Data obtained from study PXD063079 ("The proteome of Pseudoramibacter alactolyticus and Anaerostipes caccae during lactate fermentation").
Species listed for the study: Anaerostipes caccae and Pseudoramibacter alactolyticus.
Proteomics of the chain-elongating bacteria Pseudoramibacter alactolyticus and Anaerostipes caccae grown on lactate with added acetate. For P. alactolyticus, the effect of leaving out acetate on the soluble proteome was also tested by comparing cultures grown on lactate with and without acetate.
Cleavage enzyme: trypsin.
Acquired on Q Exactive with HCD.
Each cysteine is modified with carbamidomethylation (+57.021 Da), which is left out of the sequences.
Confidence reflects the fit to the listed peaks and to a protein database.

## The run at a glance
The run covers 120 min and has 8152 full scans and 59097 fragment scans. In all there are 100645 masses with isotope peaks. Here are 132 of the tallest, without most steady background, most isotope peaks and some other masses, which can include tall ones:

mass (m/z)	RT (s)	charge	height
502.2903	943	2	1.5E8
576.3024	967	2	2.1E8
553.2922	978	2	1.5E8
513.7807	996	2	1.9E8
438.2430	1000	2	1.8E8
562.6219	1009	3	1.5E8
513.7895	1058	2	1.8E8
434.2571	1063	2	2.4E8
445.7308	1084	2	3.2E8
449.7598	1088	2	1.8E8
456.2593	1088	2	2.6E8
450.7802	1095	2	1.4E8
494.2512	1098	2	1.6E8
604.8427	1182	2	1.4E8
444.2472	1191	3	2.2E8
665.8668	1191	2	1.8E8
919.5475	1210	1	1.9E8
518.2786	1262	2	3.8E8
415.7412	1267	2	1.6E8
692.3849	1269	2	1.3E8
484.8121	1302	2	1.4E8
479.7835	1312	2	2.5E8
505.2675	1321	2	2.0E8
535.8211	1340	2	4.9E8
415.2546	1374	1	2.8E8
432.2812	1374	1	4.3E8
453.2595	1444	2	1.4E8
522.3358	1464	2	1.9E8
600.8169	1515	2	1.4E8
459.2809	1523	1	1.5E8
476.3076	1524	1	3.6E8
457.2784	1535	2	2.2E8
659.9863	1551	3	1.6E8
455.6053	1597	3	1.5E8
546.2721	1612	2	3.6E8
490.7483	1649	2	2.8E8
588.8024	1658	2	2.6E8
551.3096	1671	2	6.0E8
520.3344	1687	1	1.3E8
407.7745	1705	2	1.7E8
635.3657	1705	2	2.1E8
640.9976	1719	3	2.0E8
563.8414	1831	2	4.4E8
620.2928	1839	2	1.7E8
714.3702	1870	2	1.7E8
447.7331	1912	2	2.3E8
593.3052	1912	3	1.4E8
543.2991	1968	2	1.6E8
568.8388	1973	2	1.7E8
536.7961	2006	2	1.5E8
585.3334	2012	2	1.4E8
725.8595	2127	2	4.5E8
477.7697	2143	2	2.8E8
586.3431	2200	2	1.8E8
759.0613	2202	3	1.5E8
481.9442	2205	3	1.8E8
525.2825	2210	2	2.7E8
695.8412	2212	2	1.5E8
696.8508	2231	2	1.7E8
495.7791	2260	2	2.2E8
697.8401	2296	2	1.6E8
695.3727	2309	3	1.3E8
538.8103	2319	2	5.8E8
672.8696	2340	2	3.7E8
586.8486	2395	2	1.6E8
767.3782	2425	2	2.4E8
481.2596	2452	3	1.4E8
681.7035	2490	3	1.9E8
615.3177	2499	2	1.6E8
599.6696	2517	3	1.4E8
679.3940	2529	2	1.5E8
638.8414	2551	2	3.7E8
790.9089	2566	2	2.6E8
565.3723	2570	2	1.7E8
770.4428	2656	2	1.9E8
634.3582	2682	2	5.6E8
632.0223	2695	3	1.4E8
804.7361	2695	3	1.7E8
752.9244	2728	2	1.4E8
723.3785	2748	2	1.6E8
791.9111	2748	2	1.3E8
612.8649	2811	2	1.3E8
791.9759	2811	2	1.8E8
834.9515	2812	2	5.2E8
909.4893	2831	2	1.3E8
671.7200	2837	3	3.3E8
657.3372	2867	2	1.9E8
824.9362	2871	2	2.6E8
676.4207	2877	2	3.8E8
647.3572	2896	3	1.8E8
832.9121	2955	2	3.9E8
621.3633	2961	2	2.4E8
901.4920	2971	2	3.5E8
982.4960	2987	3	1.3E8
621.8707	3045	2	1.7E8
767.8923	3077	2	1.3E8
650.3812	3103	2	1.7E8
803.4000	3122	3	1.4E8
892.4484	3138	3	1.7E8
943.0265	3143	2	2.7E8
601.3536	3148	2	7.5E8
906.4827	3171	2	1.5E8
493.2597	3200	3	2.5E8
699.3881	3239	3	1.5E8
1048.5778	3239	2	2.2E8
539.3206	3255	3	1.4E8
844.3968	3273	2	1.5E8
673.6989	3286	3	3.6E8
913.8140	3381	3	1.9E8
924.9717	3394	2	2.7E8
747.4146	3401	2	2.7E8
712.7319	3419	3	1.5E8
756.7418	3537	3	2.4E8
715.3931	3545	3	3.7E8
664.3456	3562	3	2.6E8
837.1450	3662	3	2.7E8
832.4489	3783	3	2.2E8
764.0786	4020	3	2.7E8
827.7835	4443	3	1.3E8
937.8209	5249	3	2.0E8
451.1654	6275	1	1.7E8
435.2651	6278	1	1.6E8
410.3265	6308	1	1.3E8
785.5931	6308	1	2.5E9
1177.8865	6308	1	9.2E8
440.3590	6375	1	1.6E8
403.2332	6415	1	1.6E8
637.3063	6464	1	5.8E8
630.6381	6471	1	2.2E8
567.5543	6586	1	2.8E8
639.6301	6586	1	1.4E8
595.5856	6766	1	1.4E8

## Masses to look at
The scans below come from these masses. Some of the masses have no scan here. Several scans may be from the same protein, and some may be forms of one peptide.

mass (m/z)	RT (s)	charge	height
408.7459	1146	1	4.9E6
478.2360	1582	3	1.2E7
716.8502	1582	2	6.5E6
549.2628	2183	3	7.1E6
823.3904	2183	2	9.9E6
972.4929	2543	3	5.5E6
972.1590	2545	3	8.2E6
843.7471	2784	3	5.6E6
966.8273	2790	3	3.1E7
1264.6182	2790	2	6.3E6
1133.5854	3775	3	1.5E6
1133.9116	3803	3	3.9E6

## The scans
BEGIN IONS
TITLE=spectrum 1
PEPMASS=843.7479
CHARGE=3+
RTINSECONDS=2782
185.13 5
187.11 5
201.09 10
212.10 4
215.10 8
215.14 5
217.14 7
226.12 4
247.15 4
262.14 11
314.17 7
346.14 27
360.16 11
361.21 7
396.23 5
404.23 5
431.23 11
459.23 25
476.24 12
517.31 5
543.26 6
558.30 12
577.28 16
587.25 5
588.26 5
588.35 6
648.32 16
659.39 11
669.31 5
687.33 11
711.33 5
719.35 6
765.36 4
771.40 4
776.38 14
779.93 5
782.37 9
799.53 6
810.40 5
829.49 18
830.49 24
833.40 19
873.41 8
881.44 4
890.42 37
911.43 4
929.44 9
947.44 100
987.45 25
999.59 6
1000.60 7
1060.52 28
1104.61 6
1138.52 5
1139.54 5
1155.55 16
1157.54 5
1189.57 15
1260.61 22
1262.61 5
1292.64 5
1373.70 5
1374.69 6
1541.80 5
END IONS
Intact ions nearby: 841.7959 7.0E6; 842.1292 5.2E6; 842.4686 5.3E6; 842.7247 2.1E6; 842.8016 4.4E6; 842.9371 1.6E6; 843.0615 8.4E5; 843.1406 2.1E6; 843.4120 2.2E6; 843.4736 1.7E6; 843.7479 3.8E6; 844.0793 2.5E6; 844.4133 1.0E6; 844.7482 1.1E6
Peptide candidates: {"VDMIVEGENPAIAELGGGGAATDVDK as its M+1 isotope": 0.99}
Protein: Butyryl-CoA:acetate CoA-transferase (ANACAC_01149, B0MC58, Anaerostipes caccae)
Labelled peaks: 262.14: y2+, 361.21: y3+, 476.24: y4+, 577.28: y5+, 648.32: y6+, 719.35: y7+, 776.38: y8+, 833.40: y9+, 890.42: y10+, 947.44: y11+, 1060.52: y12+, 1189.57: y13+, 1260.61: y14+, 1373.70: y15+, 1541.80: y17+, 771.40: y17++, 215.10: b2+, 346.14: b3+, 459.23: b4+, 558.30: b5+, 687.33: b6+, 873.41: b8+, 987.45: b9+, 1155.55: b11+, 929.44: y11-H2O+, 1138.52: b11-NH3+, 187.11: a2+, 431.23: a4+, 185.13: int(AI), 201.09: int(AE), 212.10: int(NP), 314.17: int(IAE), 360.16: int(DMI)

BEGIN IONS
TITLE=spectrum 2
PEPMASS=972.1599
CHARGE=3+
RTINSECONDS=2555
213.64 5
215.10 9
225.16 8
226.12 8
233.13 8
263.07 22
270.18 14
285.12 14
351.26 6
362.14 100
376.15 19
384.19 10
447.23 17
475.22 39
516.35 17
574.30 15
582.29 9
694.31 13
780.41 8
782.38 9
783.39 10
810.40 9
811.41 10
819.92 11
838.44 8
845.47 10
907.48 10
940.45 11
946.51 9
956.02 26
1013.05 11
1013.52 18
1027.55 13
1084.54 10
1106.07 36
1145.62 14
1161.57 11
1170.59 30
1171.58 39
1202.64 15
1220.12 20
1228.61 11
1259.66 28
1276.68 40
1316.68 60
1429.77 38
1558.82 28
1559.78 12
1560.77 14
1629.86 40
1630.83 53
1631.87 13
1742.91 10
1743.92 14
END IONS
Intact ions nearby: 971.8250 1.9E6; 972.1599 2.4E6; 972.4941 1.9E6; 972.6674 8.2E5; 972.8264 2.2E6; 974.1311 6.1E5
Peptide candidates: {"VDM[+15.9949]IVEGENPAIAELGGGGAATDVDKAVAK as its M+1 isotope": 0.99}
Protein: Butyryl-CoA:acetate CoA-transferase (ANACAC_01149, B0MC58, Anaerostipes caccae)
Labelled peaks: 516.35: y5+, 845.47: y8+, 946.51: y9+, 1145.62: y12+, 1202.64: y13+, 1259.66: y14+, 1316.68: y15+, 1429.77: y16+, 1558.82: y17+, 1629.86: y18+, 1742.91: y19+, 907.48: y20++, 956.02: y21++, 1013.05: y22++, 1106.07: y24++, 1170.59: y25++, 1220.12: y26++, 1276.68: y27++, 215.10: b2+, 362.14: b3+, 475.22: b4+, 574.30: b5+, 1161.57: y25-H2O++, 447.23: a4+, 263.07: int(DM[+15.9949]), 376.15: int(DM[+15.9949]I), 1743.92: y19+ isotope

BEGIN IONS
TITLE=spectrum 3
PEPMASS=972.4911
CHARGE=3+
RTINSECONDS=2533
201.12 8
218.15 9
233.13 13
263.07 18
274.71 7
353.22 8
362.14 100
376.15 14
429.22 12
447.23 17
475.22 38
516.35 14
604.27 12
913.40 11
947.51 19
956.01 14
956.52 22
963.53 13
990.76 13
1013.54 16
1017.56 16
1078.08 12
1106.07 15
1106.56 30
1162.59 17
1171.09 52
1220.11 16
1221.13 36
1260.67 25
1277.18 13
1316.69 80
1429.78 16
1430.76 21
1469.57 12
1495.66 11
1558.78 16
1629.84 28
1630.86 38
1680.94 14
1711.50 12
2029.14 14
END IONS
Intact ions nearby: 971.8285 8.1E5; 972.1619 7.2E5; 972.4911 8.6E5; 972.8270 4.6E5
Peptide candidates: {"VDM[+15.9949]IVEGEN[+0.9840]PAIAELGGGGAATDVDKAVAK as its M+1 isotope": 0.50, "VDM[+15.9949]IVEGENPAIAELGGGGAATDVDKAVAK as its M+2 isotope": 0.35}
The extra dalton could be deamidation or an isotope peak.
Protein: Butyryl-CoA:acetate CoA-transferase (ANACAC_01149, B0MC58, Anaerostipes caccae)
Labelled peaks (first sequence): 218.15: y2+, 516.35: y5+, 1017.56: y10+, 1316.69: y15+, 1429.78: y16+, 1629.84: y18+, 956.01: y21++, 1013.54: y22++, 1106.56: y24++, 1171.09: y25++, 362.14: b3+, 475.22: b4+, 201.12: y2-NH3+, 947.51: y21-NH3++, 447.23: a4+, 263.07: int(DM[+15.9949]), 353.22: int(PAIA), 376.15: int(DM[+15.9949]I), 956.52: y21++ isotope, 1630.86: y18+ isotope

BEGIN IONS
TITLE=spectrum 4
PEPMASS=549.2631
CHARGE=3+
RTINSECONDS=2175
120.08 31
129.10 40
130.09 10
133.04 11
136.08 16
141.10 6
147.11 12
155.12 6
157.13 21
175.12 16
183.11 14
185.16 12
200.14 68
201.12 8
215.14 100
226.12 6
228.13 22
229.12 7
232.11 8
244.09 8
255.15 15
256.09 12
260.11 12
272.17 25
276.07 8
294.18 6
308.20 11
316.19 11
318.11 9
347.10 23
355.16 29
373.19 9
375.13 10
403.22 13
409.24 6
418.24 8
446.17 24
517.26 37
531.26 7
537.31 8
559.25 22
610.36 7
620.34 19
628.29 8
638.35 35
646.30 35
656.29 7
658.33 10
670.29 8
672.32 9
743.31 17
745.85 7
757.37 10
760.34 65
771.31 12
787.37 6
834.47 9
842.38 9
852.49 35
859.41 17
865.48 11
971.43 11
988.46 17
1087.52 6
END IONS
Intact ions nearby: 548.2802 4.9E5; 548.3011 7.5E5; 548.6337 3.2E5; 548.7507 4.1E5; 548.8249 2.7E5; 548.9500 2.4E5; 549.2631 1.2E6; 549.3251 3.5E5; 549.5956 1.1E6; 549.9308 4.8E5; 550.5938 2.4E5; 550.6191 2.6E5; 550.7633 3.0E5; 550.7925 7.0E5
Peptide candidates: {"ADCVIVEVNENMPR": 0.99}
Protein: Butyryl-CoA:acetate CoA-transferase (ANACAC_01149, B0MC58, Anaerostipes caccae)
Labelled peaks: 175.12: y1+, 272.17: y2+, 403.22: y3+, 517.26: y4+, 646.30: y5+, 760.34: y6+, 859.41: y7+, 988.46: y8+, 1087.52: y9+, 347.10: b3+, 446.17: b4+, 559.25: b5+, 658.33: b6+, 787.37: b7+, 255.15: y2-NH3+, 628.29: y5-H2O+, 743.31: y6-NH3+, 842.38: y7-NH3+, 971.43: y8-NH3+, 531.26: a5+, 373.19: int(CVI), 375.13: int(DCV), 133.04: C(cam) immonium

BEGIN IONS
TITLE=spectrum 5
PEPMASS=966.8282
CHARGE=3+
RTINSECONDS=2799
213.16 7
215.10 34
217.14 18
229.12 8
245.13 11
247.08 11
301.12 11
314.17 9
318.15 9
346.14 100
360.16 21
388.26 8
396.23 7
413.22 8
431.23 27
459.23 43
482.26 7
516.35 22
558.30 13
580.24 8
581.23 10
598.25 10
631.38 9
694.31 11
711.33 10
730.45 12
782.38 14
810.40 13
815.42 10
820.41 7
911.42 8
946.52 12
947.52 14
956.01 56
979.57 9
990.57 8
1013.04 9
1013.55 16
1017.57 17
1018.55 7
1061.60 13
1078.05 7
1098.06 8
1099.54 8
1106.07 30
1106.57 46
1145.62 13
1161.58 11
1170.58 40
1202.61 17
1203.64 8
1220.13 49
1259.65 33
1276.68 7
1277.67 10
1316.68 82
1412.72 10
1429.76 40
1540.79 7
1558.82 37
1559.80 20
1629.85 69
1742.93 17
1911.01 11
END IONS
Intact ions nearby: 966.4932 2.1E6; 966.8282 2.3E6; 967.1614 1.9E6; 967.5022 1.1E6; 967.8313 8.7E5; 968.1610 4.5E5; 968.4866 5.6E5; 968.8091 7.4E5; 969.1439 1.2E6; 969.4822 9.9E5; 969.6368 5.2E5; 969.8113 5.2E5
Peptide candidates: {"VDMIVEGENPAIAELGGGGAATDVDKAVAK as its M+1 isotope": 0.99}
Protein: Butyryl-CoA:acetate CoA-transferase (ANACAC_01149, B0MC58, Anaerostipes caccae)
Labelled peaks: 388.26: y4+, 516.35: y5+, 631.38: y6+, 730.45: y7+, 946.52: y9+, 1017.57: y10+, 1145.62: y12+, 1259.65: y14+, 1316.68: y15+, 1429.76: y16+, 1558.82: y17+, 1629.85: y18+, 815.42: y18++, 1742.93: y19+, 1911.01: y21+, 956.01: y21++, 1013.04: y22++, 1106.07: y24++, 1170.58: y25++, 1220.13: y26++, 1276.68: y27++, 215.10: b2+, 346.14: b3+, 459.23: b4+, 558.30: b5+, 1412.72: y16-NH3+, 1540.79: y17-H2O+, 1161.58: y25-H2O++, 318.15: a3+, 431.23: a4+, 213.16: int(IV), 217.14: int(MI-CO), 229.12: int(VE), 245.13: int(MI), 247.08: int(DM), 301.12: int(GEN), 314.17: int(IAE), 360.16: int(DMI), 396.23: int(NPAI), 482.26: int(PAIAE), 1106.57: y24++ isotope

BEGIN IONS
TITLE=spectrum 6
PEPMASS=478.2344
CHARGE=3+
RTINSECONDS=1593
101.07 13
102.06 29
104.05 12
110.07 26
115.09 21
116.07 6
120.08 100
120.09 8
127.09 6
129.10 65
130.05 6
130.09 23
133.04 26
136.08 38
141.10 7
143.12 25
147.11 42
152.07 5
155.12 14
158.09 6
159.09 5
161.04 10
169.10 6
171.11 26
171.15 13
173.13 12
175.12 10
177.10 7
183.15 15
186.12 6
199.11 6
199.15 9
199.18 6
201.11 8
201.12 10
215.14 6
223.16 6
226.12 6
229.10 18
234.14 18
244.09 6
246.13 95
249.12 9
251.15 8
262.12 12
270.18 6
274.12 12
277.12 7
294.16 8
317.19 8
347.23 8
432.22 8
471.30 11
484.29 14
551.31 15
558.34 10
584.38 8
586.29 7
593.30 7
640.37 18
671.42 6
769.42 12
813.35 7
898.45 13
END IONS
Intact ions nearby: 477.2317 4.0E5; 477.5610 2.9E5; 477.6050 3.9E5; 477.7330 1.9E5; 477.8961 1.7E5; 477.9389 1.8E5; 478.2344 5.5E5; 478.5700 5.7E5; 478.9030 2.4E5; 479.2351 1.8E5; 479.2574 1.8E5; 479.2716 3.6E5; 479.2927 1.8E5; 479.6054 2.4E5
Peptide candidates: {"CLGGFEEGVHISK": 0.99}
Protein: Butyryl-CoA:acetate CoA-transferase (ANACAC_01149, B0MC58, Anaerostipes caccae)
Labelled peaks: 147.11: y1+, 234.14: y2+, 347.23: y3+, 484.29: y4+, 640.37: y6+, 769.42: y7+, 274.12: b2+, 129.10: y1-H2O+, 130.09: y1-NH3+, 133.04: a1+, 246.13: a2+, 143.12: int(LG-CO), 171.11: int(LG), 173.13: int(IS-CO), 201.12: int(IS), 223.16: int(HI-CO), 249.12: int(FE-CO), 251.15: int(HI), 262.12: int(GGF), 277.12: int(FE), 294.16: int(GVH), 102.06: E immonium, 110.07: H immonium, 120.08: F immonium

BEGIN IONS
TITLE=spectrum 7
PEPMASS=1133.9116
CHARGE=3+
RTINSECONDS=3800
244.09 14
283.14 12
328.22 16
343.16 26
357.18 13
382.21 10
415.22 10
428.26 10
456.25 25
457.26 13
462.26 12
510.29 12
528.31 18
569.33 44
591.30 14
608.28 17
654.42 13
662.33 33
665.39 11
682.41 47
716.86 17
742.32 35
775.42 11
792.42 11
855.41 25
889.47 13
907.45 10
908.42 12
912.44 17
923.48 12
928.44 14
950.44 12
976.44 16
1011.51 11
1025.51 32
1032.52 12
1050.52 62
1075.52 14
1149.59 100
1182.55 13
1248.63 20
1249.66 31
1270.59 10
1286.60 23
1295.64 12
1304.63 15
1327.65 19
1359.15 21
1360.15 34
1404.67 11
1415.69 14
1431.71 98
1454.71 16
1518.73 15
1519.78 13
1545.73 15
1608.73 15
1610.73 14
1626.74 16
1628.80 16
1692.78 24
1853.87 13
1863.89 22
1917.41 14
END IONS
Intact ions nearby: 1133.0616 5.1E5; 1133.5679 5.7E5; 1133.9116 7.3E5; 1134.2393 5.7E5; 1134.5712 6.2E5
Peptide candidates: {"LIVDQIPN[+0.9840]GACLQLGIGGM[+15.9949]PNAVGSMIAESDLK as its M+1 isotope": 0.85, "another sequence or form": 0.15}
Protein: Butyryl-CoA:acetate CoA-transferase (ANACAC_01149, B0MC58, Anaerostipes caccae)
Labelled peaks: 462.26: y4+, 591.30: y5+, 662.33: y6+, 775.42: y7+, 1050.52: y10+, 1149.59: y11+, 1431.71: y14+, 1692.78: y17+, 1359.15: y27++, 1415.69: y28++, 569.33: b5+, 682.41: b6+, 1295.64: b12+, 1032.52: y10-H2O+, 1628.80: y17-CH4SO+, 665.39: b6-NH3+, 1519.78: b14-NH3+, 654.42: a6+, 244.09: int(DQ), 283.14: int(PNA), 343.16: int(VDQ), 357.18: int(DQI), 382.21: int(PNAV), 456.25: int(IVDQ)

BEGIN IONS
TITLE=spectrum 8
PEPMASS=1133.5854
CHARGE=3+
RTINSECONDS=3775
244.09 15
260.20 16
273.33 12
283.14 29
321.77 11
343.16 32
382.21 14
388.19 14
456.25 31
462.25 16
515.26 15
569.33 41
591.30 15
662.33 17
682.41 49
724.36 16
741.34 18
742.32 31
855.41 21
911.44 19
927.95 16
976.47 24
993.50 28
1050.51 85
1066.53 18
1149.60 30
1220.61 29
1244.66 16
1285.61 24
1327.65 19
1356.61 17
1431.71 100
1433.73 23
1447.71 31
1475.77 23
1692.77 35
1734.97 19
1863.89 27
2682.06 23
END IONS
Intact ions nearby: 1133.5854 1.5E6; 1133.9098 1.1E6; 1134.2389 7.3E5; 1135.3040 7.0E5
Peptide candidates: {"LIVDQIPNGACLQLGIGGM[+15.9949]PNAVGSMIAESDLK as its M+1 isotope": 0.65, "LIVDQIPNGACLQLGIGGMP[+15.9949]NAVGSMIAESDLK as its M+1 isotope": 0.10, "LIVDQIPN[+0.9840]GACLQLGIGGM[+15.9949]PNAVGSMIAESDLK": 0.10}
Protein: Butyryl-CoA:acetate CoA-transferase (ANACAC_01149, B0MC58, Anaerostipes caccae)
Labelled peaks (first sequence): 260.20: y2+, 462.25: y4+, 591.30: y5+, 662.33: y6+, 993.50: y9+, 1050.51: y10+, 1149.60: y11+, 1220.61: y12+, 1431.71: y14+, 1692.77: y17+, 569.33: b5+, 682.41: b6+, 976.47: y9-NH3+, 244.09: int(DQ), 283.14: int(PNA), 343.16: int(VDQ), 382.21: int(IPNG), 456.25: int(IVDQ), 515.26: int(CLQL)

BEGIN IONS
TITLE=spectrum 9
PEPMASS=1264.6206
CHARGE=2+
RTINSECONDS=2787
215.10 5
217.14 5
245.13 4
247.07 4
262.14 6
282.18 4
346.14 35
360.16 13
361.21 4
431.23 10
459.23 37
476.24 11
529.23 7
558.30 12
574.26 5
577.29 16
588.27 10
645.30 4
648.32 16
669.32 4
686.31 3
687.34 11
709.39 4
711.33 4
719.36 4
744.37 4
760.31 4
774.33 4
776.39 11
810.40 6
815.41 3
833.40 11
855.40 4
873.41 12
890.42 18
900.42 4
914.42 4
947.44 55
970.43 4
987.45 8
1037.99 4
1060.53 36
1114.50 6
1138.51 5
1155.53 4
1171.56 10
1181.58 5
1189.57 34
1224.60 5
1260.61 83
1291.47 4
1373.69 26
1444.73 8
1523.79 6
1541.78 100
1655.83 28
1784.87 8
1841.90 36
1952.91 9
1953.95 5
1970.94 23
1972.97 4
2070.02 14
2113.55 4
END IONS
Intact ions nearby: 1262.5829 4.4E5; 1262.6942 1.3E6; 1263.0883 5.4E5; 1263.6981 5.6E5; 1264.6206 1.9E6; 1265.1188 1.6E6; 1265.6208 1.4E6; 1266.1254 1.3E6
Peptide candidates: {"VDMIVEGENPAIAELGGGGAATDVDK": 0.99}
Protein: Butyryl-CoA:acetate CoA-transferase (ANACAC_01149, B0MC58, Anaerostipes caccae)
Labelled peaks: 262.14: y2+, 361.21: y3+, 476.24: y4+, 577.29: y5+, 648.32: y6+, 719.36: y7+, 776.39: y8+, 833.40: y9+, 890.42: y10+, 947.44: y11+, 1060.53: y12+, 1189.57: y13+, 1260.61: y14+, 1373.69: y15+, 1444.73: y16+, 1541.78: y17+, 1655.83: y18+, 1784.87: y19+, 1841.90: y20+, 1970.94: y21+, 2070.02: y22+, 215.10: b2+, 346.14: b3+, 459.23: b4+, 558.30: b5+, 687.34: b6+, 744.37: b7+, 873.41: b8+, 987.45: b9+, 1155.53: b11+, 1171.56: y13-H2O+, 1523.79: y17-H2O+, 1952.91: y21-H2O+, 669.32: b6-H2O+, 855.40: b8-H2O+, 970.43: b9-NH3+, 1138.51: b11-NH3+, 431.23: a4+, 217.14: int(MI-CO), 245.13: int(MI), 247.07: int(DM), 282.18: int(PAI), 360.16: int(DMI)

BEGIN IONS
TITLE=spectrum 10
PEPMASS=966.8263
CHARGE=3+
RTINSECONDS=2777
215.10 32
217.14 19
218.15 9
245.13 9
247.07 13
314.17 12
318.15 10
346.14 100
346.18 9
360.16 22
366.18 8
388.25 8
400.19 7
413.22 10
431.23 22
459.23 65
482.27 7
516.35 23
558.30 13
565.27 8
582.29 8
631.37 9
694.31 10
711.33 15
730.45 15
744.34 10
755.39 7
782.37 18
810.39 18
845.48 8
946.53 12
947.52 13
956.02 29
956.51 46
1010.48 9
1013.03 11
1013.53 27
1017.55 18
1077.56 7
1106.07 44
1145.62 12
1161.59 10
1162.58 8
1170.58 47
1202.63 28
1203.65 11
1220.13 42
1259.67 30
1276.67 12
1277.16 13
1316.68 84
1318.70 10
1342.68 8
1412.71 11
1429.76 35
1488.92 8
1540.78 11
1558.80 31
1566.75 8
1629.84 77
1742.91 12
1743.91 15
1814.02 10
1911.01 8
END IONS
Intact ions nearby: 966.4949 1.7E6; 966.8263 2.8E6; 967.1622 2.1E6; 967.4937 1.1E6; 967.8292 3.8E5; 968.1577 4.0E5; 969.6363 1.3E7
Peptide candidates: {"VDMIVEGENPAIAELGGGGAATDVDKAVAK as its M+1 isotope": 0.99}
Protein: Butyryl-CoA:acetate CoA-transferase (ANACAC_01149, B0MC58, Anaerostipes caccae)
Labelled peaks: 218.15: y2+, 388.25: y4+, 516.35: y5+, 631.37: y6+, 730.45: y7+, 845.48: y8+, 946.53: y9+, 1017.55: y10+, 1145.62: y12+, 1202.63: y13+, 1259.67: y14+, 1316.68: y15+, 1429.76: y16+, 1558.80: y17+, 1629.84: y18+, 1742.91: y19+, 1911.01: y21+, 956.02: y21++, 1013.03: y22++, 1077.56: y23++, 1106.07: y24++, 1170.58: y25++, 1220.13: y26++, 1276.67: y27++, 215.10: b2+, 346.14: b3+, 459.23: b4+, 558.30: b5+, 1412.71: y16-NH3+, 1540.78: y17-H2O+, 1161.59: y25-H2O++, 318.15: a3+, 431.23: a4+, 217.14: int(MI-CO), 245.13: int(MI), 247.07: int(DM), 314.17: int(IAE), 360.16: int(DMI), 1013.53: y22++ isotope, 1743.91: y19+ isotope

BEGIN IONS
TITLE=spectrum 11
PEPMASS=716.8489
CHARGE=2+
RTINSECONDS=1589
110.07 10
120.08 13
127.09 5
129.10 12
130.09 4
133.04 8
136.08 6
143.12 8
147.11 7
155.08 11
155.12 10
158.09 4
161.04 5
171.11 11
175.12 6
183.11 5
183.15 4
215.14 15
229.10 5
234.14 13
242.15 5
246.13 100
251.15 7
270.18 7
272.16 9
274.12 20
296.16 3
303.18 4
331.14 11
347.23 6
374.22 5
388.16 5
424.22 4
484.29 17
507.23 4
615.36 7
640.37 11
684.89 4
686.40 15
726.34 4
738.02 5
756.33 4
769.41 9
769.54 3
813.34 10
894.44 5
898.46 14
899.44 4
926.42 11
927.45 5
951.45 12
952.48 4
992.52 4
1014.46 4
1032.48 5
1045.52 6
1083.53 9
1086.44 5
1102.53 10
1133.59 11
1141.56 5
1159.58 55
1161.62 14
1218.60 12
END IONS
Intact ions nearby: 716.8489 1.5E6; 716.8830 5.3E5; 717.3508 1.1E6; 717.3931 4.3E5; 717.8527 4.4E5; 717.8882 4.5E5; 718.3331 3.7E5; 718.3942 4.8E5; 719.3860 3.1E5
Same neutral mass as scan 6, at another charge and at about the same time. Recurring here: that scan's b2+, y1+, y2+, y3+, y4+, y6+ and y7+.
Peptide candidates: {"CLGGFEEGVHISK": 0.99}
Protein: Butyryl-CoA:acetate CoA-transferase (ANACAC_01149, B0MC58, Anaerostipes caccae)
Labelled peaks: 147.11: y1+, 234.14: y2+, 347.23: y3+, 484.29: y4+, 640.37: y6+, 769.41: y7+, 898.46: y8+, 1045.52: y9+, 1159.58: y11+, 274.12: b2+, 331.14: b3+, 388.16: b4+, 129.10: y1-H2O+, 130.09: y1-NH3+, 1141.56: y11-H2O+, 133.04: a1+, 246.13: a2+, 143.12: int(LG-CO), 171.11: int(LG), 251.15: int(HI), 110.07: H immonium, 120.08: F immonium

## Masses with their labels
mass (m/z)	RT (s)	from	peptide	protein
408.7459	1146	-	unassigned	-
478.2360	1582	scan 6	CLGGFEEGVHISK	ANACAC_01149
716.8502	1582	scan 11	CLGGFEEGVHISK	ANACAC_01149
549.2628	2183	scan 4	ADCVIVEVNENMPR	ANACAC_01149
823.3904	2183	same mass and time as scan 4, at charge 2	ADCVIVEVNENMPR	ANACAC_01149
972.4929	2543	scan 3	VDM[+15.9949]IVEGEN[+0.9840]PAIAELGGGGAATDVDKAVAK as its M+1 isotope (uncertain)	ANACAC_01149
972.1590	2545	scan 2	VDM[+15.9949]IVEGENPAIAELGGGGAATDVDKAVAK as its M+1 isotope	ANACAC_01149
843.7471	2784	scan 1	VDMIVEGENPAIAELGGGGAATDVDK as its M+1 isotope	ANACAC_01149
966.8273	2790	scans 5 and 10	VDMIVEGENPAIAELGGGGAATDVDKAVAK as its M+1 isotope	ANACAC_01149
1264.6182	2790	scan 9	VDMIVEGENPAIAELGGGGAATDVDK	ANACAC_01149
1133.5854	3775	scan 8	LIVDQIPNGACLQLGIGGM[+15.9949]PNAVGSMIAESDLK as its M+1 isotope (modification uncertain)	ANACAC_01149
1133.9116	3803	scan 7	LIVDQIPN[+0.9840]GACLQLGIGGM[+15.9949]PNAVGSMIAESDLK as its M+1 isotope	ANACAC_01149

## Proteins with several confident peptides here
- Scans 1, 2, 3, 4, 5, 6, 7, 8, 9, 10 and 11: 5 peptides of Butyryl-CoA:acetate CoA-transferase (ANACAC_01149, B0MC58, Anaerostipes caccae). These scans cover residues 149-238 of its 446 residues.